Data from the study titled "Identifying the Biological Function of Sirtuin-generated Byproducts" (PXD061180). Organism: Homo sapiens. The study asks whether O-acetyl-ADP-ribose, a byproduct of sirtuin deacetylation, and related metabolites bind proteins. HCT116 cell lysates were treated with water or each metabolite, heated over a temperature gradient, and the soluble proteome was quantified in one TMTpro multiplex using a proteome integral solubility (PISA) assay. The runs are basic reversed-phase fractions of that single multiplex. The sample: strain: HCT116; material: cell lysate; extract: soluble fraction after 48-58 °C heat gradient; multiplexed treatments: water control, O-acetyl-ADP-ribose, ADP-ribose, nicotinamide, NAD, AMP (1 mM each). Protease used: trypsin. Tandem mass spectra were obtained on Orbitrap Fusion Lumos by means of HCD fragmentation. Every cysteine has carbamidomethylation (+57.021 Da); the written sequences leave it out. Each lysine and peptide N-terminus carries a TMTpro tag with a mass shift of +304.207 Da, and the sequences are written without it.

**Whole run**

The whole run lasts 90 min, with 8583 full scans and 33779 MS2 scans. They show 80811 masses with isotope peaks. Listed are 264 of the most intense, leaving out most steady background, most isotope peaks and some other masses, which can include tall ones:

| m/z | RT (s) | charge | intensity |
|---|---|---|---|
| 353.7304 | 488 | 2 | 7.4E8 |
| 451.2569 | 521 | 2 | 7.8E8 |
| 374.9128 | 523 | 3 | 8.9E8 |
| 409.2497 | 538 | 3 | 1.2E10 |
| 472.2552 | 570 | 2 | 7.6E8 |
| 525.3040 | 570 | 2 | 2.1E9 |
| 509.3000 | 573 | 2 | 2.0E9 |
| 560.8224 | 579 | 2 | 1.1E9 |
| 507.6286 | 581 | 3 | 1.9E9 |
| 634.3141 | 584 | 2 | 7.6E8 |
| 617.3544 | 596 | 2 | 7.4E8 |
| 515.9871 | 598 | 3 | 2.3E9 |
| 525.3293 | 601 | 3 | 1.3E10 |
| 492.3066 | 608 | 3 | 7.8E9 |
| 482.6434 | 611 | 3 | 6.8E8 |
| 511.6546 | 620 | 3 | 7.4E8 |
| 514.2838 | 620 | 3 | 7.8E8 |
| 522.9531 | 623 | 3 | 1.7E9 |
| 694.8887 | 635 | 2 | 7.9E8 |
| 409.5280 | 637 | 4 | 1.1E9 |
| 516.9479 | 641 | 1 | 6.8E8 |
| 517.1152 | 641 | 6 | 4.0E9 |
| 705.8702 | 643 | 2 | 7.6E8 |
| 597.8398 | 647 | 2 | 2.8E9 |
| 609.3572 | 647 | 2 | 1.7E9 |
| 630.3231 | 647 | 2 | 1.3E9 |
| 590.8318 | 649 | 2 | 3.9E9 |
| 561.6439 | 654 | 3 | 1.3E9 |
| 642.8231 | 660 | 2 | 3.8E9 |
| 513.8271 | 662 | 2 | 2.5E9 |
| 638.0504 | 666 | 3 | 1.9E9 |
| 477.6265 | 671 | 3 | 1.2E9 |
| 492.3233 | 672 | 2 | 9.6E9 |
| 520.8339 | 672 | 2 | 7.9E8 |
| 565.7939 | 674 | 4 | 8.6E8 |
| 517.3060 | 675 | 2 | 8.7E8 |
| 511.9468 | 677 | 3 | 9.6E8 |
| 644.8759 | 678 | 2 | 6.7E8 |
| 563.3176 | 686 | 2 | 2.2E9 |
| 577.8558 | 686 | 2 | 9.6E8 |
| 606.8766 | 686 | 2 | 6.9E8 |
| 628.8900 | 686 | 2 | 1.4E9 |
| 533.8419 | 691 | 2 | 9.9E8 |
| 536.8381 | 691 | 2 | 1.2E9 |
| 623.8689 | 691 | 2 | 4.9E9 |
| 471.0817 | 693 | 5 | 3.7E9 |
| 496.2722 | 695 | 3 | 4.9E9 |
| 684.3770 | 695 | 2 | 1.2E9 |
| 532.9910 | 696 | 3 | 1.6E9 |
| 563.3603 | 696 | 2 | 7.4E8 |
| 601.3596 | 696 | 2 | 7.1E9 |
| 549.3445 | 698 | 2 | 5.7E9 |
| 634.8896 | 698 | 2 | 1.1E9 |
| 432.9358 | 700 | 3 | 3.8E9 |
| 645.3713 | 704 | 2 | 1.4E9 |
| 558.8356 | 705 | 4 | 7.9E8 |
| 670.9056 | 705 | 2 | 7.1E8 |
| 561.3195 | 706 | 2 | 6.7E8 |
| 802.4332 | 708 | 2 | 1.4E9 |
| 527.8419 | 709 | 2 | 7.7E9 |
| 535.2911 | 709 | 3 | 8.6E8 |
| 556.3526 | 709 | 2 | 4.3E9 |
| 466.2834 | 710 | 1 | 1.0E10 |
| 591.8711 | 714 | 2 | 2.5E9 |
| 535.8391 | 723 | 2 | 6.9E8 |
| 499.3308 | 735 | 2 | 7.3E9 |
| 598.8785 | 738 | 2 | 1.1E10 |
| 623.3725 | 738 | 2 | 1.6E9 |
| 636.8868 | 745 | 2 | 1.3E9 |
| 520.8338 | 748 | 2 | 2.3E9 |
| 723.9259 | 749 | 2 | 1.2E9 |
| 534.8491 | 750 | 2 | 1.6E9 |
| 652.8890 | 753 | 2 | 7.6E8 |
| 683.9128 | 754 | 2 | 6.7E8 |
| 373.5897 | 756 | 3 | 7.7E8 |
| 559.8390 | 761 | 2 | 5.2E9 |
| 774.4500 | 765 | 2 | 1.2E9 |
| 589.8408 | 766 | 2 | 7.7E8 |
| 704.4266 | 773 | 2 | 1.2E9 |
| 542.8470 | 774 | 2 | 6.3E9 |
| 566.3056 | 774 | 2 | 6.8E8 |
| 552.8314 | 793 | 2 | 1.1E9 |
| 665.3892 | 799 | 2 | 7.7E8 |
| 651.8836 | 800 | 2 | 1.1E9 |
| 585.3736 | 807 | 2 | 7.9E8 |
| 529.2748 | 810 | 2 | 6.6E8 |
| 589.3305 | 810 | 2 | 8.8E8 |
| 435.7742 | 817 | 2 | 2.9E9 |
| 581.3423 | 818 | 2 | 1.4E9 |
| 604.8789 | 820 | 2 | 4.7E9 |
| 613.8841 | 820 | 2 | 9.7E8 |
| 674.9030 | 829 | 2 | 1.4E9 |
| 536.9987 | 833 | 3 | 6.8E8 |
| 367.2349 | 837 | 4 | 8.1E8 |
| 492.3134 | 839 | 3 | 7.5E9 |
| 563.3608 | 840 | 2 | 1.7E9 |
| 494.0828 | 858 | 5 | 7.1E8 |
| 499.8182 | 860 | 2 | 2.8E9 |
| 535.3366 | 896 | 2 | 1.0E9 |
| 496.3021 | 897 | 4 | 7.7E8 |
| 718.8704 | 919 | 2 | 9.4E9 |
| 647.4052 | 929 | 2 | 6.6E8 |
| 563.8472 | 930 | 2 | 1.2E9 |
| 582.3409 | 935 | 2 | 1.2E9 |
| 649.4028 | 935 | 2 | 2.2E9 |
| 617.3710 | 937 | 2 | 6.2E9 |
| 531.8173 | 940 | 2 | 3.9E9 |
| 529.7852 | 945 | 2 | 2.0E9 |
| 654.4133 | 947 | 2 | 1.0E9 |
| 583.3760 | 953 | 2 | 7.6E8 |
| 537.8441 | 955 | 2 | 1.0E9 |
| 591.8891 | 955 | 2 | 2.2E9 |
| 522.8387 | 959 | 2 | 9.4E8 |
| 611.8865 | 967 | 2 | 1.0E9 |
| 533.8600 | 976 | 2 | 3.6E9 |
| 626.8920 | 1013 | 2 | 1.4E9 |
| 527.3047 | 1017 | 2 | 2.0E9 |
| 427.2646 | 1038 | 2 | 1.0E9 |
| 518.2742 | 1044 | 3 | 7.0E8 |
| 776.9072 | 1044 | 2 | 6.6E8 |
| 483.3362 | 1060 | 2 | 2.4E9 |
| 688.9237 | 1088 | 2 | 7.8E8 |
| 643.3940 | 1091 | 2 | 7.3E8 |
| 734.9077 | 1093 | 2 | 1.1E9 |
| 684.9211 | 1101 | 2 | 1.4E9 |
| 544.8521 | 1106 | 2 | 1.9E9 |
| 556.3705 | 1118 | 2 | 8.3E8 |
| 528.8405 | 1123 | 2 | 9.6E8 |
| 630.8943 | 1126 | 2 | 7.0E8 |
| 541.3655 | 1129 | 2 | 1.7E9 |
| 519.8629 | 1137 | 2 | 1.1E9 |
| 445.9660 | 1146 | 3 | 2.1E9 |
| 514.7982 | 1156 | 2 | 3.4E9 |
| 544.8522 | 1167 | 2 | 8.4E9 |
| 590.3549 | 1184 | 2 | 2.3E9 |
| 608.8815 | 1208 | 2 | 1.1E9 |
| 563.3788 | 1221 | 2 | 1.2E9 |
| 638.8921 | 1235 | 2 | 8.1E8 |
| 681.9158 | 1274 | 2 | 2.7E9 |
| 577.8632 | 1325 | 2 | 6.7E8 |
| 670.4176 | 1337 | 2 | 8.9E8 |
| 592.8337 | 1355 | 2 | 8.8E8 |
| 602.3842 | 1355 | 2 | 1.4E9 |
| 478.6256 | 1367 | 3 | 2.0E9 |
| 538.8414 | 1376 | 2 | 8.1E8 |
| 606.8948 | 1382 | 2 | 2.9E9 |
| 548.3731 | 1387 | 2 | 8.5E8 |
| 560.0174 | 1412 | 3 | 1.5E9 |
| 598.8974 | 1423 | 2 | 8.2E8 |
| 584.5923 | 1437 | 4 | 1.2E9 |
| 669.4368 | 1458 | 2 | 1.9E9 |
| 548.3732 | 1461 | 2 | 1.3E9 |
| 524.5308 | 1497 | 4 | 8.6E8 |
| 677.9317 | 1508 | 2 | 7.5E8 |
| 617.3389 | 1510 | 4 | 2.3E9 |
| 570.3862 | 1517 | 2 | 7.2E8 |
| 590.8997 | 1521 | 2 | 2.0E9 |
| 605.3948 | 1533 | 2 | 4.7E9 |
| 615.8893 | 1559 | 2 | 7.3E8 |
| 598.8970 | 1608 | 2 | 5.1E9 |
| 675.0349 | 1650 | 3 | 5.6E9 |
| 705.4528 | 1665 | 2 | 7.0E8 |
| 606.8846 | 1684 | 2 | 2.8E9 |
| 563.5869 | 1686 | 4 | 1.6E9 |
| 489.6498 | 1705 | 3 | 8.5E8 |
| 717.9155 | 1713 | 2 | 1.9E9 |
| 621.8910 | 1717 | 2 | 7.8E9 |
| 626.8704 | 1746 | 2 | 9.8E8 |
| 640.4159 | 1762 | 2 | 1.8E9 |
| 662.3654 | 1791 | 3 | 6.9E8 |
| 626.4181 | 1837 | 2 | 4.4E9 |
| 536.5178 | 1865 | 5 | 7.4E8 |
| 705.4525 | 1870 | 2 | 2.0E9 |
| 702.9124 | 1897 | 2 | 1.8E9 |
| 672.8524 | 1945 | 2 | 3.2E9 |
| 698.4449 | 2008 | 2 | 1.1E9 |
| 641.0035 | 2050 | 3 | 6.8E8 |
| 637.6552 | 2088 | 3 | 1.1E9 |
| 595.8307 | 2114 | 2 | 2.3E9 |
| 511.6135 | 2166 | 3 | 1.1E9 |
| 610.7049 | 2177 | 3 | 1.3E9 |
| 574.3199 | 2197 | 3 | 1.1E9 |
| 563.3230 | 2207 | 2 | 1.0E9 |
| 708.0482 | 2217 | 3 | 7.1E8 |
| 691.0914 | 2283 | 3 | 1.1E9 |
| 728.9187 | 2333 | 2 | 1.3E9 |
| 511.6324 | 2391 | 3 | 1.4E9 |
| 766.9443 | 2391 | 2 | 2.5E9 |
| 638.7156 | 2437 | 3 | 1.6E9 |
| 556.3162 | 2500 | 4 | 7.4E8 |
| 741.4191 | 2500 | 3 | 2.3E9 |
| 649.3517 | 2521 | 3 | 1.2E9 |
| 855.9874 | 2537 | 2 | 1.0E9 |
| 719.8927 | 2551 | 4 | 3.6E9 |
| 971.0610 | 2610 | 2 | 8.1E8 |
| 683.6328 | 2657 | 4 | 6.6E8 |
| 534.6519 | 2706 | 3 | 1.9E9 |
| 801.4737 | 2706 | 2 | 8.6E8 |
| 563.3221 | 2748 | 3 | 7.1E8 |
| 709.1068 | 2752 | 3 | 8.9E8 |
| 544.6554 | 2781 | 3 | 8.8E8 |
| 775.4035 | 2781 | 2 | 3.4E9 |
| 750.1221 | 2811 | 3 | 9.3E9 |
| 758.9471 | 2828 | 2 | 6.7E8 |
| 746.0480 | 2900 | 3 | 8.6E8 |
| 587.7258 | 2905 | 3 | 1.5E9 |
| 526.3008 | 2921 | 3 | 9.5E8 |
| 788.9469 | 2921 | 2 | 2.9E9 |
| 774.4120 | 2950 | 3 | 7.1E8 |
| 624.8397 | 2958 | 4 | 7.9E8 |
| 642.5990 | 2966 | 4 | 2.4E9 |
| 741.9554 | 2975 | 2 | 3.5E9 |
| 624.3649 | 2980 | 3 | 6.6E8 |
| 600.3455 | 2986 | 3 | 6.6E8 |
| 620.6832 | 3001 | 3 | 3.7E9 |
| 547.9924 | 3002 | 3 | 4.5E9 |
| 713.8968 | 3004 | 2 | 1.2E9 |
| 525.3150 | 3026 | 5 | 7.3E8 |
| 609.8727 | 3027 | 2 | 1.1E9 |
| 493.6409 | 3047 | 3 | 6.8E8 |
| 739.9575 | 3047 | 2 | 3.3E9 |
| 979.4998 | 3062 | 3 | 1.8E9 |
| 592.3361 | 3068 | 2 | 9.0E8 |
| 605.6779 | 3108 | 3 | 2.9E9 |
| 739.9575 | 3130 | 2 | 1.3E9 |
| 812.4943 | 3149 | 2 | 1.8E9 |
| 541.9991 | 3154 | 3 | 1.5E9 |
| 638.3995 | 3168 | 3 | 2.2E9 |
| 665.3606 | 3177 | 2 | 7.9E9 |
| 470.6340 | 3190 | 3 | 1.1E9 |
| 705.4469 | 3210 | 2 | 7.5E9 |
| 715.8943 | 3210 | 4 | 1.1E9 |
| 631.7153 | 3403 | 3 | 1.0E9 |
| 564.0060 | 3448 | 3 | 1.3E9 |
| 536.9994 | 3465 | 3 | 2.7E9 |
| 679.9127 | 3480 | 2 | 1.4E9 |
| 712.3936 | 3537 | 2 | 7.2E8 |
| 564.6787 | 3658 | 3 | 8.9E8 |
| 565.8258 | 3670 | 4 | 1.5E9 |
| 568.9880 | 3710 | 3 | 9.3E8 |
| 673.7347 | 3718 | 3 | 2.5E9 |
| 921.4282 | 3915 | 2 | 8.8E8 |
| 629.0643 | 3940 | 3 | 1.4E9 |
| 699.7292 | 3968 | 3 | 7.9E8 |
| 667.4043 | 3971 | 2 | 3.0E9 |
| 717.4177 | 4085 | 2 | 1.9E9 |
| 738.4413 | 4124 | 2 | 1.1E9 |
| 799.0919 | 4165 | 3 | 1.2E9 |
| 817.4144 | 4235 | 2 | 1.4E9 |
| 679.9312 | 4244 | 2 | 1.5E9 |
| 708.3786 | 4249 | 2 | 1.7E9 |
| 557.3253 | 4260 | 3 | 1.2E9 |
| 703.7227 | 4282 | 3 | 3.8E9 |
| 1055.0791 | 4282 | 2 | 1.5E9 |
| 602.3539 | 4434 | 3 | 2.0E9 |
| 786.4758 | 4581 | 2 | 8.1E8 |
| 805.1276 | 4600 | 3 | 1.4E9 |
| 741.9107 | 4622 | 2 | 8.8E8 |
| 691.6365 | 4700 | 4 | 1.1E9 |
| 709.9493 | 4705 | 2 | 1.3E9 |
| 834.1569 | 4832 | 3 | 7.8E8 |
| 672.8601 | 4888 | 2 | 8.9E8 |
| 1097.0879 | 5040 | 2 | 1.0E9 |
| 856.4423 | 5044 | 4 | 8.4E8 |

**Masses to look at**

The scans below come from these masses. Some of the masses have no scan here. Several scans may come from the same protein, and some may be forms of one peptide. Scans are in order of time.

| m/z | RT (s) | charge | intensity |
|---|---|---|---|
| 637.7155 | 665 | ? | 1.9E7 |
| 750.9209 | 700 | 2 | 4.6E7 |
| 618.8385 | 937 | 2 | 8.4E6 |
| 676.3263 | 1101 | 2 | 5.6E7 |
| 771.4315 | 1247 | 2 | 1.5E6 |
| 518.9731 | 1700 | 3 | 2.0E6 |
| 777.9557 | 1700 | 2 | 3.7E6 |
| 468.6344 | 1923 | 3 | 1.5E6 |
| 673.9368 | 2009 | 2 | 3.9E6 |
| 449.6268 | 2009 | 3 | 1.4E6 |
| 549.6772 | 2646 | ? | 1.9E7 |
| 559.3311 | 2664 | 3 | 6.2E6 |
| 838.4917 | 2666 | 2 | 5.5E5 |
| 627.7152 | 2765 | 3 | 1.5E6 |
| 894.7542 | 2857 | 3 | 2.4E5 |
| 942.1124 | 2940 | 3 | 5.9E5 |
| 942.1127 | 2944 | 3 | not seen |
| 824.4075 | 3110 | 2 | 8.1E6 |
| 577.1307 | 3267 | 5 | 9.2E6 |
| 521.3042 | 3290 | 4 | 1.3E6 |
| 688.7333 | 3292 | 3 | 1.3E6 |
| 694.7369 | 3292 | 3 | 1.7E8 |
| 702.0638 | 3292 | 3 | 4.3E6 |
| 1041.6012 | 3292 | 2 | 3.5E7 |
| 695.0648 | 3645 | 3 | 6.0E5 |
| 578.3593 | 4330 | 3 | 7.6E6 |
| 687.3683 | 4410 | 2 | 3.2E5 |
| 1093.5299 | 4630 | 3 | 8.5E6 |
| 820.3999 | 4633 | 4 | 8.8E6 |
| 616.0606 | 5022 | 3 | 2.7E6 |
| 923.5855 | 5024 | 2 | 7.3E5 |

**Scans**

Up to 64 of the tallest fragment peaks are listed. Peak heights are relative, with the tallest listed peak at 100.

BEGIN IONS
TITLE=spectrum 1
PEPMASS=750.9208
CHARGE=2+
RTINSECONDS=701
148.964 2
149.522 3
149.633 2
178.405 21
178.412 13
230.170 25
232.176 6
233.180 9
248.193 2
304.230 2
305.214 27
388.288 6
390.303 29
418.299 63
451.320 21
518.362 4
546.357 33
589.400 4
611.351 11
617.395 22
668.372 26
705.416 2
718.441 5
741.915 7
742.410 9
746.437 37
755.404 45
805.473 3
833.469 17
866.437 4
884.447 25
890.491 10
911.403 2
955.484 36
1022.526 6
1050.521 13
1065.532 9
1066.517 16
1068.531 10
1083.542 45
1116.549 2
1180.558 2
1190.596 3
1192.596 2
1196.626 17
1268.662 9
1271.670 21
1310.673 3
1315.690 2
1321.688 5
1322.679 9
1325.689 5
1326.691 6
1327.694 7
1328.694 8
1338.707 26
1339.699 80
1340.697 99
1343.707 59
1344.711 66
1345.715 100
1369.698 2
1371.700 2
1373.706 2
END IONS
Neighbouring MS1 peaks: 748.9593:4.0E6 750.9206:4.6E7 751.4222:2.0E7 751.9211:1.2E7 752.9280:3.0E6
Assignments:
cleaved tag: 305.214
a1: 390.303
b1: 418.299
y1: 451.320
a2: 518.362
b2: 546.357
a3: 589.400
y2: 611.351
b3: 617.395
y3: 668.372
a4: 718.441
precursor-18(2+): 741.915
precursor-17(2+): 742.410
b4: 746.437
y4: 755.404
a5: 805.473
b5: 833.469
y5-18: 866.437
y5: 884.447
b6: 890.491
y6: 955.484
a7: 1022.526
b7: 1050.521
y7-18: 1065.532
y7-17: 1066.517
y7: 1083.542
Call: IQAESGCK (confident, 99%)

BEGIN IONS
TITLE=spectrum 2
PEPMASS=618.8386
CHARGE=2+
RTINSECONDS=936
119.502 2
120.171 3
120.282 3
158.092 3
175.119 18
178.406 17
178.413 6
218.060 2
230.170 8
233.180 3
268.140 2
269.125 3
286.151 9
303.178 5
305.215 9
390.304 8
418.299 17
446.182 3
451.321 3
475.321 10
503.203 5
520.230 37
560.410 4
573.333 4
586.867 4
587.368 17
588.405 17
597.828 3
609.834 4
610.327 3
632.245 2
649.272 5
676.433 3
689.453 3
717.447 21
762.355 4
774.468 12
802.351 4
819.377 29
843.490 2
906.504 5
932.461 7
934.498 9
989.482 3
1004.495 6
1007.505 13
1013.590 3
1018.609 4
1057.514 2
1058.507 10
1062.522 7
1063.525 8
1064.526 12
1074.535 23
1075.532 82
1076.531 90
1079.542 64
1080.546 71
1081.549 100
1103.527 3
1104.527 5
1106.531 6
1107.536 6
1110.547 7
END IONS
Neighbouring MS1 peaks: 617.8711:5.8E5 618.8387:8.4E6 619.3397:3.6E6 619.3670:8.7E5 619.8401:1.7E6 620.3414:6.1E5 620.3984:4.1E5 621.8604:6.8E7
Assignments:
y1-17: 158.092
y1: 175.119
y2-17: 286.151
y2: 303.178
cleaved tag: 305.215
a1: 390.304
b1: 418.299
y3-17: 446.182
b2: 475.321
y4-17: 503.203
y4: 520.230
a3: 560.410
b3: 588.405
precursor-18(2+): 609.834
precursor-17(2+): 610.327
y5-17: 632.245
y5: 649.272
a4: 689.453
b4: 717.447
y6: 762.355
b5: 774.468
y7-17: 802.351
y7: 819.377
a6: 906.504
b6: 934.498
Call: LGLEGCQR (confident, 99%)

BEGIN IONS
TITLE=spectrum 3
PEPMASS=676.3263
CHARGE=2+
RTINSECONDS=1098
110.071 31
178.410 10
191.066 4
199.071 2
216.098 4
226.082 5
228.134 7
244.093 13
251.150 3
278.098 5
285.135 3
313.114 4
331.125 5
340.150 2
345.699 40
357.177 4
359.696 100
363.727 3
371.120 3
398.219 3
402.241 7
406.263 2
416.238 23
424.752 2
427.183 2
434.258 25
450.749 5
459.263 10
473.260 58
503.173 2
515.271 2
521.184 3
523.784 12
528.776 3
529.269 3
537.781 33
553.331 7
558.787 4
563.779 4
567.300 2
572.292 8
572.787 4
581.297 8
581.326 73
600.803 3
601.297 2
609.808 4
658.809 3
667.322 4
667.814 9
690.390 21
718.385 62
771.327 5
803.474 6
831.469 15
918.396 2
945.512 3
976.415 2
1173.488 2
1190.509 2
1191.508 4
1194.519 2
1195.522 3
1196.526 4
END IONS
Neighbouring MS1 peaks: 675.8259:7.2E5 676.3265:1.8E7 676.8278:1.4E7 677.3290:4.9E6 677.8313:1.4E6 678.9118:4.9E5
Assignments:
imm H: 110.071
y2: 191.066
internal NE-28: 216.098
internal NE-18: 226.082
internal LN: 228.134
internal NE: 244.093
internal HL: 251.150
y3: 278.098
internal FH: 285.135
internal NES-18: 313.114
internal NES: 331.125
internal LNE: 357.177
internal FHL: 398.219
a1: 406.263
b4(2+): 416.238
b1: 434.258
b5(2+): 473.260
y5-18: 503.173
y5: 521.184
b6-18(2+): 528.776
b6-17(2+): 529.269
b6(2+): 537.781
a2: 553.331
b7-18(2+): 572.292
b7-17(2+): 572.787
b7(2+): 581.297
b2: 581.326
b8-18(2+): 600.803
b8-17(2+): 601.297
b8(2+): 609.808
precursor-18(2+): 667.322
precursor-17(2+): 667.814
a3: 690.390
b3: 718.385
y7: 771.327
a4: 803.474
b4: 831.469
y8: 918.396
b5: 945.512
Call: EFHLNESGD (confident, 99%)

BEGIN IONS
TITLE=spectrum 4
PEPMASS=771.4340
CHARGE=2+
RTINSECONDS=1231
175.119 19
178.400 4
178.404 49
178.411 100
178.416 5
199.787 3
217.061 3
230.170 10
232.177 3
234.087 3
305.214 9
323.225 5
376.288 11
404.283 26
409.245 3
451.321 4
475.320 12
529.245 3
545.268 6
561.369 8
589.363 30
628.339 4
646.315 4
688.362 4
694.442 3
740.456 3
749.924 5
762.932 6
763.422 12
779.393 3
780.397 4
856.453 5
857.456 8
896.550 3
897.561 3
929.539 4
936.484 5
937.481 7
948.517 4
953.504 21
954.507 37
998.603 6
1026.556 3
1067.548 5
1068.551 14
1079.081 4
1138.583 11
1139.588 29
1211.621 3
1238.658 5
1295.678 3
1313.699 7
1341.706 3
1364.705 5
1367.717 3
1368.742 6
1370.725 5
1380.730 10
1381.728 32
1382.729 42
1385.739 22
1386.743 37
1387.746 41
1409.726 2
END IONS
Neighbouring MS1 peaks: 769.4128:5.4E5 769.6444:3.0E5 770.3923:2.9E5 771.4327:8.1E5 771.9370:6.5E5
Assignments:
y1: 175.119
cleaved tag: 305.214
a1: 376.288
b1: 404.283
internal PPLT: 409.245
b2: 475.320
y5: 545.268
a3: 561.369
b3: 589.363
y6: 646.315
y8: 856.453
b6: 896.550
y9-17: 936.484
y9: 953.504
y10: 1067.548
y11: 1138.583
Call: VANPPLTPASDR (confident, 99%)

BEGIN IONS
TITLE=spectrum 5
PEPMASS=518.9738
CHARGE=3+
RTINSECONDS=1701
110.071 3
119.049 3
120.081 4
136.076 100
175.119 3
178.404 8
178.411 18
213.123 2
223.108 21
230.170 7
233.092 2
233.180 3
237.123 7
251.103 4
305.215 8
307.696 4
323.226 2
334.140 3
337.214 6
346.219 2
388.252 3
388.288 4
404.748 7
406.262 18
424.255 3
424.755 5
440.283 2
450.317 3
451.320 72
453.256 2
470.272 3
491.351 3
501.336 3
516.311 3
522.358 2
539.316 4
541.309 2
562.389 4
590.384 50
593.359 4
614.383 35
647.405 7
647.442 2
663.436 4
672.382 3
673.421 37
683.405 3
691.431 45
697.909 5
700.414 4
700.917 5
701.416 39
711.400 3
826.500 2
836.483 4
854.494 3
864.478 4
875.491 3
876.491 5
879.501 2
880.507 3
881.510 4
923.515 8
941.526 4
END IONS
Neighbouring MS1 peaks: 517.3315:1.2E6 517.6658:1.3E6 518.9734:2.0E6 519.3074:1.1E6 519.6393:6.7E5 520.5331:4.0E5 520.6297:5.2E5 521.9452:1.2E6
Assignments:
imm Y: 136.076
internal YS-28: 223.108
internal YS-18: 233.092
internal YS: 251.103
cleaved tag: 305.215
y2(2+): 307.696
b1: 406.262
y1: 451.320
a2: 491.351
b2-18: 501.336
a3: 562.389
b3: 590.384
y2: 614.383
a4: 663.436
b4-18: 673.421
y3-18: 683.405
b4: 691.431
y3: 701.416
a5: 826.500
b5-18: 836.483
b5: 854.494
y4: 864.478
b6-18: 923.515
b6: 941.526
Call: TLATYSYK (confident, 99%)

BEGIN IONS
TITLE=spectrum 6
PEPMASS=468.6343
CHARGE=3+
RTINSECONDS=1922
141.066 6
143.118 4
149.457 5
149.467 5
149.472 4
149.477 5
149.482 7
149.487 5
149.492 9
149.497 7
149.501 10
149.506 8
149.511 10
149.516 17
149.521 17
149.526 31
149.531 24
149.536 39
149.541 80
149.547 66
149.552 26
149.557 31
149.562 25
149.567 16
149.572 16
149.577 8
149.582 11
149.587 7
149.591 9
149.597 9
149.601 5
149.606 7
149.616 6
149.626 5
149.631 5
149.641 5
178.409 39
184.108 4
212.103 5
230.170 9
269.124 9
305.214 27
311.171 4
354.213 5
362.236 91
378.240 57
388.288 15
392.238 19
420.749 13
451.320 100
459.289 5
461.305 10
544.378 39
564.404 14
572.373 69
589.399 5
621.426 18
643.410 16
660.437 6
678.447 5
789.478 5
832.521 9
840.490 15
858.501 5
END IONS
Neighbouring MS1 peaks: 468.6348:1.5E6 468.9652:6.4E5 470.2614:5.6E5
Assignments:
cleaved tag: 305.214
b1: 362.236
y1: 451.320
b2: 459.289
y2: 564.404
y3: 621.426
b7: 840.490
Call: GPVGAPGLK (leaning, 65%)

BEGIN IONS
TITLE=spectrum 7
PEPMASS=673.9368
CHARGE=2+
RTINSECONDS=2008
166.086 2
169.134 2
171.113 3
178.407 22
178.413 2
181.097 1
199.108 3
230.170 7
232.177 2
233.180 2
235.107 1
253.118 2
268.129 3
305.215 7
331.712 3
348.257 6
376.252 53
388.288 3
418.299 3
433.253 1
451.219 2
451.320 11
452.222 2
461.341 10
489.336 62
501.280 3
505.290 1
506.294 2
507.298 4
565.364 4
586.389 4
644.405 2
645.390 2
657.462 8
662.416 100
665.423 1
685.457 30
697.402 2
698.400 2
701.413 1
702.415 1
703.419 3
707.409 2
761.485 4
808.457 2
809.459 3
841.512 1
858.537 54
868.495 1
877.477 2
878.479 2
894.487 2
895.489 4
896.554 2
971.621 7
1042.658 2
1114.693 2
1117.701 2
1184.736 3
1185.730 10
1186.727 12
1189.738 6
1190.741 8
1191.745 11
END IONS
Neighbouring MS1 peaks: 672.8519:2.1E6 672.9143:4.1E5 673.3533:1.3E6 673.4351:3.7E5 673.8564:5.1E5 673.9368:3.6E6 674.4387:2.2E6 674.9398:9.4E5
Assignments:
cleaved tag: 305.215
a1: 348.257
b1: 376.252
y1: 451.320
a2: 461.341
b2: 489.336
y2: 565.364
b3: 586.389
y3-18: 644.405
y3-17: 645.390
a4: 657.462
y3: 662.416
precursor-17(2+): 665.423
b4: 685.457
y4: 761.485
y5-17: 841.512
y5: 858.537
b6: 896.554
y6: 971.621
Call: AIPVPNK (confident, 99%)

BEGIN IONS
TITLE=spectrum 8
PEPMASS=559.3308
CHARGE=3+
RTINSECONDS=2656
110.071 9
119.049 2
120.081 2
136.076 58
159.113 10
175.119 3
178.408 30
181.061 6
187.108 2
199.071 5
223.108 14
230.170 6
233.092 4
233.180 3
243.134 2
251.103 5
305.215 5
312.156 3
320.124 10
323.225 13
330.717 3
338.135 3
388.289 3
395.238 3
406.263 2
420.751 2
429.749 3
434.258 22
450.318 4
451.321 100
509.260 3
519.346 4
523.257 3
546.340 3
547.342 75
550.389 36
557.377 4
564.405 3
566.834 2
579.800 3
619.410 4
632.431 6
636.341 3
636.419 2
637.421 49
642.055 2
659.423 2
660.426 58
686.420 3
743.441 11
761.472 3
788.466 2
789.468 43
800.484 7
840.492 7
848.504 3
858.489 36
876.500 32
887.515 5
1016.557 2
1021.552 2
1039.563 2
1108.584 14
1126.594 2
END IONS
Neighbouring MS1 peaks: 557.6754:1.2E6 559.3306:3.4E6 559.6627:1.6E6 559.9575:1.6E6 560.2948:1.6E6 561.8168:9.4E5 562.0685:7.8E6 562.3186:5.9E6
Assignments:
imm Y: 136.076
internal SV-28: 159.113
internal SV: 187.108
internal SY-28: 223.108
internal SY-18: 233.092
internal IE: 243.134
internal SY: 251.103
cleaved tag: 305.215
internal SYS-18: 320.124
internal SYS: 338.135
a1: 406.263
b1: 434.258
y1: 451.321
a2: 519.346
b2: 547.342
y2: 550.389
y3-18: 619.410
a3: 632.431
y3: 637.421
b3: 660.426
a4: 761.472
b4: 789.468
y4: 800.484
a5: 848.504
b5-18: 858.489
b5: 876.500
y5: 887.515
y6: 1016.557
b6-18: 1021.552
b6: 1039.563
b7-18: 1108.584
b7: 1126.594
Call: ELIESYSVK (confident, 99%)

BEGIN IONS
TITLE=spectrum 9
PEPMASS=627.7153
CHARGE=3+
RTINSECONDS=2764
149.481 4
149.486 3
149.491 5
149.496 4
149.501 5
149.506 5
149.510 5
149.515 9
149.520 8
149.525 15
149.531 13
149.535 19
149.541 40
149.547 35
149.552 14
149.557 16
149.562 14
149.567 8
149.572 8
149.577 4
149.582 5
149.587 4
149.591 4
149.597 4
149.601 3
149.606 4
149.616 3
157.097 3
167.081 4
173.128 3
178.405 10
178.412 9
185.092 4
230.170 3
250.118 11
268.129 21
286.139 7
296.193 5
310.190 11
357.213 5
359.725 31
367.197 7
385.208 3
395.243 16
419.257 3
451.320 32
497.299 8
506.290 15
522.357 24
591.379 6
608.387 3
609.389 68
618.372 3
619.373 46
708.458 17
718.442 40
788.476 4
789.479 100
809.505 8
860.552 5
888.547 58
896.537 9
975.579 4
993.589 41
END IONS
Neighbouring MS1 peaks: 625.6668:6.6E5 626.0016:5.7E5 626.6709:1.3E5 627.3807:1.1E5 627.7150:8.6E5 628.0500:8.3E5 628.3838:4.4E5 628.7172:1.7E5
Assignments:
internal PS-28: 157.097
internal PS-18: 167.081
internal PS: 185.092
internal PST-18: 268.129
internal PST: 286.139
y3-18(2+): 296.193
internal VPST: 385.208
b1: 419.257
y1: 451.320
y7(2+): 497.299
b2: 506.290
y2: 522.357
a3: 591.379
y3: 609.389
b3: 619.373
y4: 708.458
b4: 718.442
b5: 789.479
y5: 809.505
a6: 860.552
b6: 888.547
y6: 896.537
y7-18: 975.579
y7: 993.589
Call: NSLVAVPSTVSAK (confident, 99%)

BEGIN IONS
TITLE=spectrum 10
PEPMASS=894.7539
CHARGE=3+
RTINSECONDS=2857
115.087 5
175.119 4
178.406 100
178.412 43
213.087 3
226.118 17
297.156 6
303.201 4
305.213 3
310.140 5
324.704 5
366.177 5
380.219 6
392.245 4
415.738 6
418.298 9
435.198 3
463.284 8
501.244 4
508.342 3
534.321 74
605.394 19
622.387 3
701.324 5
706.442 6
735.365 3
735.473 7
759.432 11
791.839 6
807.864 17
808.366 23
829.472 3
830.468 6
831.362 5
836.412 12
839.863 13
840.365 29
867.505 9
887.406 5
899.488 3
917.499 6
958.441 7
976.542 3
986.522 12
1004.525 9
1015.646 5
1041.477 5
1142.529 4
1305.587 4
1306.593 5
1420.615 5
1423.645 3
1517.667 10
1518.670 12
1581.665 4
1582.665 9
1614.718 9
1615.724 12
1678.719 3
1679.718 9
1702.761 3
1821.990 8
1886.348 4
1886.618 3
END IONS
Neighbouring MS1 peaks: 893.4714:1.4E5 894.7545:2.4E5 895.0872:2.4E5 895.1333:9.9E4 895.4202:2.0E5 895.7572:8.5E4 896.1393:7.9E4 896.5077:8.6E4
Assignments:
y1: 175.119
internal APQ: 297.156
cleaved tag: 305.213
internal PPD: 310.140
b1: 392.245
y6-18(2+): 435.198
b2: 463.284
y3: 501.244
b3: 534.321
y5: 701.324
b5: 759.432
y13-64(2+): 807.864
y13-64(2+) isotope: 808.366
b6: 830.468
y13(2+): 839.863
y6: 887.406
b7-18: 899.488
b7: 917.499
y7: 958.441
a8: 976.542
b8-18: 986.522
b8: 1004.525
y8-64: 1041.477
y9-64: 1142.529
y10-64: 1305.587
y10-64 isotope: 1306.593
y11-64: 1420.615
y12-64: 1517.667
y12-64 isotope: 1518.670
y12: 1581.665
y13-64: 1614.718
y13-64 isotope: 1615.724
y13: 1678.719
Call: SAAPQASSPPDYTM[+15.9949]AWAEYYR (confident, 98%)

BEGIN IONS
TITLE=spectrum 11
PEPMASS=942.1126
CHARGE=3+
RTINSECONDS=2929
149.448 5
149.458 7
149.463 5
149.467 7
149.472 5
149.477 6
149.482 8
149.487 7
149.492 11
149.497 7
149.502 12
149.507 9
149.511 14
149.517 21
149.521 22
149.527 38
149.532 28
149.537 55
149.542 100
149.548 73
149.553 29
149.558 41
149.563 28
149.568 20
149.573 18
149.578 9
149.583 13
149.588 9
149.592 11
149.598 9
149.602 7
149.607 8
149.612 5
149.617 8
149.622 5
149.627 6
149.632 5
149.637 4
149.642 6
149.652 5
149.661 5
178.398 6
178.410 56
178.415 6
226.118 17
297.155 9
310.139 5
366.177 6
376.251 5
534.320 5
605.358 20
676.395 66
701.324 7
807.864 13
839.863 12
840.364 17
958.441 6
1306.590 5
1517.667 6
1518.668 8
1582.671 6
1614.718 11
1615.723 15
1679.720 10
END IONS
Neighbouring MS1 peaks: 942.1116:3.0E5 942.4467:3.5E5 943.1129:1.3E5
Compared with scan 10, the neutral mass is about 142.08 Da heavier. Shared peaks include scan 10's y5, y7 and y13(2+). Shifted by that mass: scan 10's b1 to 534.320 (b3 here), b2 to 605.358 (b4 here), b3 to 676.395 (b5 here).
Assignments:
b1: 376.251
b3: 534.320
b4: 605.358
b5: 676.395
y5: 701.324
y13-64(2+): 807.864
y13(2+): 839.863
y13(2+) isotope: 840.364
y7: 958.441
y12-64: 1517.667
y12-64 isotope: 1518.668
y13-64: 1614.718
y13-64 isotope: 1615.723
Call: AASAAPQASSPPDYTM[+15.9949]AWAEYYR (leaning, 80%)

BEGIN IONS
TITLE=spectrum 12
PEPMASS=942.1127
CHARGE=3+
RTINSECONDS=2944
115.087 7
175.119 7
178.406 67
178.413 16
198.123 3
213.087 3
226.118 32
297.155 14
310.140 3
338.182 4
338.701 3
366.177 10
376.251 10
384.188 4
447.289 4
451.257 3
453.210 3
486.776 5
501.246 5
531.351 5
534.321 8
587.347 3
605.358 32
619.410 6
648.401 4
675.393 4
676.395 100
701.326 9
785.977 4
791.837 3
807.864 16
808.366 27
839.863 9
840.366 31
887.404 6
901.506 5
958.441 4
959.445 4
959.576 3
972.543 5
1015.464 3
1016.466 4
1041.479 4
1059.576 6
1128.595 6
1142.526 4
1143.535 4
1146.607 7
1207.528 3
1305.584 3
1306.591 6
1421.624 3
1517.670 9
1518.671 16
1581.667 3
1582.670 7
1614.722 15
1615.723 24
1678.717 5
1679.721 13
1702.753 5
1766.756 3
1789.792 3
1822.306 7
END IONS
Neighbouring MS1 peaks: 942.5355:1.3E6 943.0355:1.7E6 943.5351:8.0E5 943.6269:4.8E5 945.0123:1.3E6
Relative to scan 10, this peptide measures about 142.08 Da heavier. The peaks in common include scan 10's y1, y3, y5, y6, y7, y12, y13 and y13(2+). Moved by the same mass: scan 10's b1 to 534.321 (b3 here), b2 to 605.358 (b4 here), b3 to 676.395 (b5 here), b5 to 901.506 (b7 here), b6 to 972.543 (b8 here).
Assignments:
y1: 175.119
internal APQ: 297.155
internal PPD: 310.140
y2: 338.182
b1: 376.251
internal PQAS: 384.188
b2: 447.289
y3: 501.246
b3: 534.321
b4-18: 587.347
b4: 605.358
a5: 648.401
b5: 676.395
y5: 701.326
y13-64(2+): 807.864
y13-64(2+) isotope: 808.366
y13(2+): 839.863
y6: 887.404
b7: 901.506
y7: 958.441
y7 isotope: 959.445
b8: 972.543
y8-64: 1041.479
b9: 1059.576
b10-18: 1128.595
y9-64: 1142.526
y9-64 isotope: 1143.535
b10: 1146.607
y10-64: 1305.584
y12-64: 1517.670
y12-64 isotope: 1518.671
y12: 1581.667
y13-64: 1614.722
y13-64 isotope: 1615.723
y13: 1678.717
Call: AASAAPQASSPPDYTM[+15.9949]AWAEYYR (confident, 98%)

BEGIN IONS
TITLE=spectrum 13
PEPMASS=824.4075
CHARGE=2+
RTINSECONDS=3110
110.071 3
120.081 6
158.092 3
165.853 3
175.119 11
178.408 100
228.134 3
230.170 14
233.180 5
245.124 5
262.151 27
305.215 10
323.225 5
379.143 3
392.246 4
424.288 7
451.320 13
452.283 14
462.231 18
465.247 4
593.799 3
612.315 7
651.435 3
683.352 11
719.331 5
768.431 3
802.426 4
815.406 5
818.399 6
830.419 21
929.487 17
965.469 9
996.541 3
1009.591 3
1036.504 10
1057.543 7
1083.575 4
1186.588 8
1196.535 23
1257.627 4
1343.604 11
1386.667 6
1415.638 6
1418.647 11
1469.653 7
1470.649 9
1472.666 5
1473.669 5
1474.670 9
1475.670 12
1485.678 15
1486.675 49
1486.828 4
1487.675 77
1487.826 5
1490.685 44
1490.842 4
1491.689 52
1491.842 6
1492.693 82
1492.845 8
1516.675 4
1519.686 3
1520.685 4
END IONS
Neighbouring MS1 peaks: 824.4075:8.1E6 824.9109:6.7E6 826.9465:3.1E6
Assignments:
imm F: 120.081
y1-17: 158.092
y1: 175.119
y2-17: 245.124
y2: 262.151
cleaved tag: 305.215
internal CAF: 379.143
a1: 424.288
b1: 452.283
y4: 462.231
b2: 612.315
b3: 683.352
y6: 719.331
a4: 802.426
precursor-18(2+): 815.406
y7: 818.399
b4: 830.419
b5: 929.487
y8: 965.469
y9: 1036.504
b6: 1057.543
b7: 1186.588
y10: 1196.535
b8: 1257.627
b9: 1386.667
Call: FCAFVQEAESR (confident, 99%)

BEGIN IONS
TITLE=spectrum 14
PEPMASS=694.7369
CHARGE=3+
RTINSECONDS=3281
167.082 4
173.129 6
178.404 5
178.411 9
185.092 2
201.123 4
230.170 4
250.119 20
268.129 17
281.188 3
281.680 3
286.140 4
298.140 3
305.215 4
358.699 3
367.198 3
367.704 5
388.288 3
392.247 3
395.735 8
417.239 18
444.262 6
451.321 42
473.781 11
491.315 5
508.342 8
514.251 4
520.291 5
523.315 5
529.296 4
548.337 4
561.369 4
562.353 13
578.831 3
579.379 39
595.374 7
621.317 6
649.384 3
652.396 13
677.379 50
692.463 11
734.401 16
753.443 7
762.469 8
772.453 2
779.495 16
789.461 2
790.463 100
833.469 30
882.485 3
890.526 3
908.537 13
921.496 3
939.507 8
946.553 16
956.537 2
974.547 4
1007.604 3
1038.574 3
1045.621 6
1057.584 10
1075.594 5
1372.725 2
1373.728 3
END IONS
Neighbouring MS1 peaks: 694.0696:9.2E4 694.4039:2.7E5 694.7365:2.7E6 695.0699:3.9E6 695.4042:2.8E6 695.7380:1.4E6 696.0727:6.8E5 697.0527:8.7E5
Assignments:
internal PS-18: 167.082
internal TV-28: 173.129
internal PS: 185.092
internal TV: 201.123
internal VGE-18: 268.129
y2-17(2+): 281.680
internal VGE: 286.140
cleaved tag: 305.215
b1: 392.247
y1: 451.321
b2: 491.315
internal PSTVE: 514.251
b3: 548.337
y2-18: 561.369
y2-17: 562.353
y2: 579.379
a4: 649.384
b4: 677.379
y3: 692.463
y4-17: 762.469
b5-18: 772.453
y4: 779.495
b5: 790.463
y5-18: 890.526
y5: 908.537
a7: 946.553
b7-18: 956.537
b7: 974.547
y6: 1007.604
b8-18: 1057.584
b8: 1075.594
b11-18: 1372.725
b11-18 isotope: 1373.728
Call: SVGELPSTVESLQK (confident, 99%)

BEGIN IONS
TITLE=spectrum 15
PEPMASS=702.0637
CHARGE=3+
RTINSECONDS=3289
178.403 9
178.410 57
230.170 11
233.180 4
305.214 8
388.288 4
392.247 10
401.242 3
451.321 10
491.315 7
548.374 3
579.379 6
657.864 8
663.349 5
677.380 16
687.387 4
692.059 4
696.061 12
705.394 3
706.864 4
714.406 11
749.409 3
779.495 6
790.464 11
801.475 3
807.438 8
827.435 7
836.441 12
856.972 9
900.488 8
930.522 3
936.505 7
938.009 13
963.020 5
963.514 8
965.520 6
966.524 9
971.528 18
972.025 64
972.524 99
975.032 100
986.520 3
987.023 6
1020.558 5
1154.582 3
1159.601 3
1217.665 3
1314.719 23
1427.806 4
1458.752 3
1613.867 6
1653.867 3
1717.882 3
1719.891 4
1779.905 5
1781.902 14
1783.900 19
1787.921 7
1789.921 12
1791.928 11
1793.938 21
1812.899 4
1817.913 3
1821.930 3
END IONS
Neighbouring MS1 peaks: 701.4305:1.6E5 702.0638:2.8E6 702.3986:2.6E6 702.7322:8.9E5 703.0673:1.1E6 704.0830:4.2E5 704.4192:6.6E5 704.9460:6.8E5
Compared with scan 14, this peptide measures about 21.98 Da heavier. The peaks in common include that scan's b1, b2, b4, b5, y1, y2 and y4. Shifted by that mass: that scan's y5 to 930.522.
Assignments:
cleaved tag: 305.214
b1: 392.247
y1: 451.321
b2: 491.315
y2: 579.379
y9(2+): 657.864
b4: 677.380
precursor-18(3+): 696.061
y10(2+): 714.406
y4: 779.495
b5: 790.464
y12(2+): 807.438
y13(2+): 856.972
y5: 930.522
y8: 1217.665
y9: 1314.719
y10: 1427.806
y12: 1613.867
b13: 1653.867
Call: SVGELPSTVESLQK with a sodium ion in place of a proton (+21.982 Da); the site is not settled (fairly confident, 90%)

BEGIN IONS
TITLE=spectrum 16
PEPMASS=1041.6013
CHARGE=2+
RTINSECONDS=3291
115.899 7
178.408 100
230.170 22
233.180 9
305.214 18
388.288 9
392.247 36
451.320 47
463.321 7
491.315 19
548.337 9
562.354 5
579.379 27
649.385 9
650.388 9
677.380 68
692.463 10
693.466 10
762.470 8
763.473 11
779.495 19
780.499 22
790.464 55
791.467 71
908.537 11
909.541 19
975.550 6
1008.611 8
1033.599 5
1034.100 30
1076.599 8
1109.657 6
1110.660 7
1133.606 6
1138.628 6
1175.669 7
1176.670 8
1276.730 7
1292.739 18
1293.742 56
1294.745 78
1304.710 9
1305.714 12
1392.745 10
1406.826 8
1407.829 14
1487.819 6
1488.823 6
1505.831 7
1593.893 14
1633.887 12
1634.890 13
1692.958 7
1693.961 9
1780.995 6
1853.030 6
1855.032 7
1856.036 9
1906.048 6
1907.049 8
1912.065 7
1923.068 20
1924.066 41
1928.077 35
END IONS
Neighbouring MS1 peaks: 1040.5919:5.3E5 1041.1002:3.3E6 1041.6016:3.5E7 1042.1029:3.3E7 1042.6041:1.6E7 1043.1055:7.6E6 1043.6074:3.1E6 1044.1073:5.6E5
The same neutral mass as scan 14, in a different charge state and at about the same time. The peaks in common include scan 14's b3, b4, b5, y1, y2, y3, y4 and y5.
Assignments:
cleaved tag: 305.214
b1: 392.247
y1: 451.320
a2: 463.321
b2: 491.315
b3: 548.337
y2-17: 562.354
y2: 579.379
a4: 649.385
b4: 677.380
y3: 692.463
y4-17: 762.470
y4: 779.495
b5: 790.464
y5: 908.537
y9: 1292.739
Call: SVGELPSTVESLQK (confident, 99%)

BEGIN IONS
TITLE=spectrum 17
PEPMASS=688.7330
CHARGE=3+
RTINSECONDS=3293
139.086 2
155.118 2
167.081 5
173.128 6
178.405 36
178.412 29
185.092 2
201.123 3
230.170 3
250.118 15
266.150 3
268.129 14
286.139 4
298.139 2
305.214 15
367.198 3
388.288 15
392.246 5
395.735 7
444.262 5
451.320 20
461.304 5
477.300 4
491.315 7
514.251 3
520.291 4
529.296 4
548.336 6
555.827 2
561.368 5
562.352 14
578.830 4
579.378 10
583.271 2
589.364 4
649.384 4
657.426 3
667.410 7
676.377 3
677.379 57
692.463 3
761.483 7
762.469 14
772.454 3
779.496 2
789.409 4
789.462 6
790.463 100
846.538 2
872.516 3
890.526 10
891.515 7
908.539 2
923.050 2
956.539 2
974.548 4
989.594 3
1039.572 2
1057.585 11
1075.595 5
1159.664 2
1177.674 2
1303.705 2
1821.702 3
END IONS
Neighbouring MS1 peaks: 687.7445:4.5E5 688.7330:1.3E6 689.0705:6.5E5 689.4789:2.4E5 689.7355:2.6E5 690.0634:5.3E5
Compared with scan 16, the neutral mass is about 18.01 Da lighter. Recurring here: that scan's b3, b4, b5, y1, y2, y3, y4 and y5.
Assignments:
internal PS-18: 167.081
internal SL-28: 173.128
internal PS: 185.092
internal SL: 201.123
internal PST[-18.0106]-18: 250.118
internal PST[-18.0106]: 268.129
internal VGE: 286.139
cleaved tag: 305.214
internal PST[-18.0106]V: 367.198
b1: 392.246
y1: 451.320
b2: 491.315
b3: 548.336
y2-18: 561.368
y2-17: 562.352
y2: 579.378
internal PST[-18.0106]VES: 583.271
a4: 649.384
b4: 677.379
y3: 692.463
y4-18: 761.483
y4-17: 762.469
b5-18: 772.454
y4: 779.496
b5: 790.463
y5-18: 890.526
y5-17: 891.515
y5: 908.539
b7-18: 956.539
b7: 974.548
y6-18: 989.594
b8-18: 1039.572
b8: 1057.585
y8-18: 1159.664
y8: 1177.674
Call: SVGELPST[-18.0106]VESLQK (leaning, 70%); or SVGELPSTVES[-18.0106]LQK (doubtful, 10%); or SVGELPSTVE[-18.0106]SLQK (doubtful, 5%)
Too few site-determining ions to place the modification firmly.

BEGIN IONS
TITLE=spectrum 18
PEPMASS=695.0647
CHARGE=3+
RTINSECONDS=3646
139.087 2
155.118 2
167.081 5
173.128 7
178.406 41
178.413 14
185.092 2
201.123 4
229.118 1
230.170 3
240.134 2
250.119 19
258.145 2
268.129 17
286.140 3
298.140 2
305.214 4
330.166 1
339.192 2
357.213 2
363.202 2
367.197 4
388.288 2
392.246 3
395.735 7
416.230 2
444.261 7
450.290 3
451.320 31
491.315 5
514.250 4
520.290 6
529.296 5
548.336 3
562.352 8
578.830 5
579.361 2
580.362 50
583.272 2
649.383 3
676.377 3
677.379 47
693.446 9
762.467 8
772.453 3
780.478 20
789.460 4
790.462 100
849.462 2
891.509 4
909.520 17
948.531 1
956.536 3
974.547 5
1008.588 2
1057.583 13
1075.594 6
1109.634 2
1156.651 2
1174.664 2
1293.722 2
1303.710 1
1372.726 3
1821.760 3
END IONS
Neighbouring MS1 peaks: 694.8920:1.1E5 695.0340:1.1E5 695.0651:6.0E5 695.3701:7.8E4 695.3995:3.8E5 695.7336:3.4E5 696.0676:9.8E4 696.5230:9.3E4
Relative to scan 14, the neutral mass is about 0.98 Da heavier. Shared peaks include scan 14's b1, b2, b3, b4, b5, b7, b8 and y1. Shifted by that mass: that scan's y2 to 580.362, y3 to 693.446, y4 to 780.478, y5 to 909.520, y6 to 1008.588.
Assignments:
internal PS-18: 167.081
internal TV-28: 173.128
internal PS: 185.092
internal TV: 201.123
internal VE: 229.118
internal VGE-18: 268.129
internal VGE: 286.140
cleaved tag: 305.214
internal TVE: 330.166
b1: 392.246
y1: 451.320
b2: 491.315
internal PSTVE: 514.250
b3: 548.336
y2-18: 562.352
y2: 580.362
a4: 649.383
b4: 677.379
y3: 693.446
y4-18: 762.467
b5-18: 772.453
y4: 780.478
b5: 790.462
y5-18: 891.509
y5: 909.520
b7-18: 956.536
b7: 974.547
y6: 1008.588
b8-18: 1057.583
b8: 1075.594
y7: 1109.634
b9-18: 1156.651
b9: 1174.664
y9: 1293.722
b10: 1303.710
b11-18: 1372.726
Call: SVGELPSTVESLQ[+0.9840]K (confident, 99%)

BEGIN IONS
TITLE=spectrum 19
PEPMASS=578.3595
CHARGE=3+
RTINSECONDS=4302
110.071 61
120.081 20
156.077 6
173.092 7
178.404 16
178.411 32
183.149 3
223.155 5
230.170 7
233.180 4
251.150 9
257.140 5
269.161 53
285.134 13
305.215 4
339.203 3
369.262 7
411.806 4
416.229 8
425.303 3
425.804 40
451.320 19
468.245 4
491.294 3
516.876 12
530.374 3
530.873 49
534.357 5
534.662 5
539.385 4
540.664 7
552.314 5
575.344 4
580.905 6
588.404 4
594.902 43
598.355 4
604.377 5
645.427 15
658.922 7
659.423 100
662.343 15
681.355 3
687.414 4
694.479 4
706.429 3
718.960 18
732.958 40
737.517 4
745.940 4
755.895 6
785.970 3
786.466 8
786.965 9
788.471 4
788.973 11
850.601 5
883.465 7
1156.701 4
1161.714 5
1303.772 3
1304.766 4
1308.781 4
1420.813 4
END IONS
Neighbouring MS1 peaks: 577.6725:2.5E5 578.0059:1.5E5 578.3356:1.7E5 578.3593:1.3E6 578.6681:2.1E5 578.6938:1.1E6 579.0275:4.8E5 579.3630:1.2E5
Assignments:
imm H: 110.071
imm F: 120.081
y2-18: 251.150
internal FH-28: 257.140
y2: 269.161
internal FH: 285.134
cleaved tag: 305.215
internal PIQ: 339.203
b1(2+): 369.262
y3: 416.229
b2(2+): 425.804
internal PIQE: 468.245
b4(2+): 530.873
b5(2+): 594.902
b6(2+): 659.423
b7(2+): 732.958
b1: 737.517
b2: 850.601
y7: 883.465
Call: KLPIQEFHL (confident, 98%)

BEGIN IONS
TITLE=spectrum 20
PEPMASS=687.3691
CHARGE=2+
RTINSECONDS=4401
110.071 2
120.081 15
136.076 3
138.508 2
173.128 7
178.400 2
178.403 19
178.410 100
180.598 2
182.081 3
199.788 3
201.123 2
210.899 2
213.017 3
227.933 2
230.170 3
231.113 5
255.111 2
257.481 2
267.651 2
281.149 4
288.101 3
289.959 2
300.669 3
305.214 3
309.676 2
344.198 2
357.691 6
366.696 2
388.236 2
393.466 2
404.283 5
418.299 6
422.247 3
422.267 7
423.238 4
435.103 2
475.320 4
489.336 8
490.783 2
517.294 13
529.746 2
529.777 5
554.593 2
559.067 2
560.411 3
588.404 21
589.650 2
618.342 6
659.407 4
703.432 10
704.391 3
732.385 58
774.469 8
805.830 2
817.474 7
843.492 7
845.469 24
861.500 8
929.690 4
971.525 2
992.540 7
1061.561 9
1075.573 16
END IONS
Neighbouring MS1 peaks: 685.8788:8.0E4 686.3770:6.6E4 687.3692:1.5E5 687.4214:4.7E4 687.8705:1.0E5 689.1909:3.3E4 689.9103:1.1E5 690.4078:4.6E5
Assignments:
imm Y: 136.076
y1: 182.081
cleaved tag: 305.214
b1: 404.283
b2: 475.320
a3: 560.411
b3: 588.404
b4: 703.432
b5: 774.469
b6-18: 843.492
b6: 861.500
b7: 992.540
b8-18: 1061.561
Call: VAIDASMSIY (confident, 99%)

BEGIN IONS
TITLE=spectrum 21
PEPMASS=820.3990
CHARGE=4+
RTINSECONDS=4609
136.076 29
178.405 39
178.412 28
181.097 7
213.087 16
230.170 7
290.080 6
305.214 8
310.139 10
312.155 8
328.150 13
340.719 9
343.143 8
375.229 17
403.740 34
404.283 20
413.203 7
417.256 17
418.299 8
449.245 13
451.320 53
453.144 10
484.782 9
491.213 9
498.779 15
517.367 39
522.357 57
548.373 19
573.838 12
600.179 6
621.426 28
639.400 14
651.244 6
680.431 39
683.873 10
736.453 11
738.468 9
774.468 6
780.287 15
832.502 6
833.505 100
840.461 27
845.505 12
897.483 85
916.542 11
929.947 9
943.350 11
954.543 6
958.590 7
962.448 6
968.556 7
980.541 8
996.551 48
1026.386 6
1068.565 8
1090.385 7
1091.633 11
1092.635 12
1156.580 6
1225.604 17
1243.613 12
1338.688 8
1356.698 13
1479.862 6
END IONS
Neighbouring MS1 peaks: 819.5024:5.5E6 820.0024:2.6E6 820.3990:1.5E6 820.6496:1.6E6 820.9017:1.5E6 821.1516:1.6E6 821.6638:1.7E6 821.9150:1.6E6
Assignments:
imm Y: 136.076
internal PD: 213.087
internal CE: 290.080
cleaved tag: 305.214
internal PTE-18: 310.139
internal PDV: 312.155
internal PTE: 328.150
b1: 404.283
y5(2+): 417.256
y1: 451.320
internal EYC: 453.144
internal PTEY: 491.213
b2: 517.367
y2: 522.357
internal CEYM[+15.9949]: 600.179
y3: 621.426
internal PTEYC: 651.244
b3: 680.431
y4: 736.453
internal PTEYCE: 780.287
y5: 833.505
b4: 840.461
b5: 897.483
y6-64: 916.542
a6: 968.556
y6: 980.541
b6: 996.551
b7: 1156.580
b8-18: 1225.604
b8: 1243.613
b9-18: 1338.688
b9: 1356.698
Call: VLYCGVCSLPTEYCEYM[+15.9949]PDVAK (confident, 99%)

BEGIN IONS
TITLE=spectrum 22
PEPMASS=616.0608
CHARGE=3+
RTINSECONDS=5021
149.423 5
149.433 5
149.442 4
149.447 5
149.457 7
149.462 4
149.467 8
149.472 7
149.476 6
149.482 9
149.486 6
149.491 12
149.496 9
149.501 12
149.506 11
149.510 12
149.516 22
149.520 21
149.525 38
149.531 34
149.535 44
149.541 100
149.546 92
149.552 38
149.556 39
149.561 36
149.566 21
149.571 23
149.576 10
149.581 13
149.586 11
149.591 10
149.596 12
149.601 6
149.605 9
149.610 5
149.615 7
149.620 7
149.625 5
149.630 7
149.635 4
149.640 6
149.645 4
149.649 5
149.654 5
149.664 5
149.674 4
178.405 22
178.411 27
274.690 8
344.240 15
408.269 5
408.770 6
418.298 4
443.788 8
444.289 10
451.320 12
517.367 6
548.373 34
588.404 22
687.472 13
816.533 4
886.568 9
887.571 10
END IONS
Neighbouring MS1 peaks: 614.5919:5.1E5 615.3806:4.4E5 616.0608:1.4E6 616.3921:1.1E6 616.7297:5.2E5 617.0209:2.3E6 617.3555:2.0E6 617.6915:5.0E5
Assignments:
y2(2+): 274.690
b1: 418.298
y1: 451.320
b2: 517.367
y2: 548.373
b3: 588.404
b4: 687.472
b6: 886.568
b6 isotope: 887.571
Call: IVAVQAIIADPK (fairly confident, 85%)

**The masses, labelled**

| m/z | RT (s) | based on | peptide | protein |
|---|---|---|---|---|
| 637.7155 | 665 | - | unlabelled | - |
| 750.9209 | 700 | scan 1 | IQAESGCK | FUBP3 |
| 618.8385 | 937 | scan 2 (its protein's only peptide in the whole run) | LGLEGCQR | EXOSC6 (rests on one peptide) |
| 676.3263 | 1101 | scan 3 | EFHLNESGD | SET (or a close relative) |
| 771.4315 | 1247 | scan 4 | VANPPLTPASDR | ZHX2 |
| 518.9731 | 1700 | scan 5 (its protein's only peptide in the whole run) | TLATYSYK | CDC16 (rests on one peptide) |
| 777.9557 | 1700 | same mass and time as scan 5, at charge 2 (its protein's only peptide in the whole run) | TLATYSYK | CDC16 (rests on one peptide) |
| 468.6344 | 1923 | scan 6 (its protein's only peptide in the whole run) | GPVGAPGLK (uncertain) | COL28A1, if the peptide is right (rests on one peptide) |
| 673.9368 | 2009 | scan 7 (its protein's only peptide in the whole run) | AIPVPNK | GTSE1 (rests on one peptide) |
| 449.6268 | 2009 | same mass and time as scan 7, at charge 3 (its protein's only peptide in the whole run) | AIPVPNK | GTSE1 (rests on one peptide) |
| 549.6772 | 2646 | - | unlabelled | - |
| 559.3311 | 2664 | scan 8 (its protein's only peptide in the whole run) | ELIESYSVK | TRMT11 (rests on one peptide) |
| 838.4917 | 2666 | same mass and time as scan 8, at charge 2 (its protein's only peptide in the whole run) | ELIESYSVK | TRMT11 (rests on one peptide) |
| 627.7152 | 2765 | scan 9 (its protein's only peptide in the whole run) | NSLVAVPSTVSAK | PPP2R5C (rests on one peptide) |
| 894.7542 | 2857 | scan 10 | SAAPQASSPPDYTM[+15.9949]AWAEYYR | FUBP3 |
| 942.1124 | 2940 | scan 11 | AASAAPQASSPPDYTM[+15.9949]AWAEYYR (uncertain) | FUBP3, if the peptide is right |
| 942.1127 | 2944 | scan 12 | AASAAPQASSPPDYTM[+15.9949]AWAEYYR | FUBP3 |
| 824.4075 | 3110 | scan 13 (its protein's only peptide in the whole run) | FCAFVQEAESR | ARHGEF1 (rests on one peptide) |
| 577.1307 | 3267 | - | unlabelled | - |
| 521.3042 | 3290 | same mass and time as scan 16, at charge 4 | SVGELPSTVESLQK | CKAP4 |
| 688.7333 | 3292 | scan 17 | SVGELPST[-18.0106]VESLQK (site uncertain) | CKAP4 |
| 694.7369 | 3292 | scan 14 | SVGELPSTVESLQK | CKAP4 |
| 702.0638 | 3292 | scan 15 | SVGELPSTVESLQK plus a sodium ion in place of a proton (+21.982 Da), site not determined | CKAP4 |
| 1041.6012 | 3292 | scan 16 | SVGELPSTVESLQK | CKAP4 |
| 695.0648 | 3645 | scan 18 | SVGELPSTVESLQ[+0.9840]K | CKAP4 |
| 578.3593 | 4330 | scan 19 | KLPIQEFHL | FEN1 |
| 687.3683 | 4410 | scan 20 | VAIDASMSIY | FEN1 |
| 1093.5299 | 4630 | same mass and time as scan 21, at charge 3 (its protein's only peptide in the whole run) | VLYCGVCSLPTEYCEYM[+15.9949]PDVAK | DENR (rests on one peptide) |
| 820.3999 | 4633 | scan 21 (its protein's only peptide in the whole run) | VLYCGVCSLPTEYCEYM[+15.9949]PDVAK | DENR (rests on one peptide) |
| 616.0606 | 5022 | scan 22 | IVAVQAIIADPK | RTRAF |
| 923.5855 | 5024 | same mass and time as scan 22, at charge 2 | IVAVQAIIADPK | RTRAF |

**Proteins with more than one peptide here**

- Scans 1, 10 and 12: 3 peptides of Far upstream element-binding protein 3 (FUBP3, Q96I24). These scans cover residues 103-110 and 530-552 of its 572 residues. Scan 11 may belong here too.
- Scans 19 and 20: 2 peptides of Flap endonuclease 1 (FEN1, P39748). These scans cover residues 31-40 and 201-209 of its 380 residues.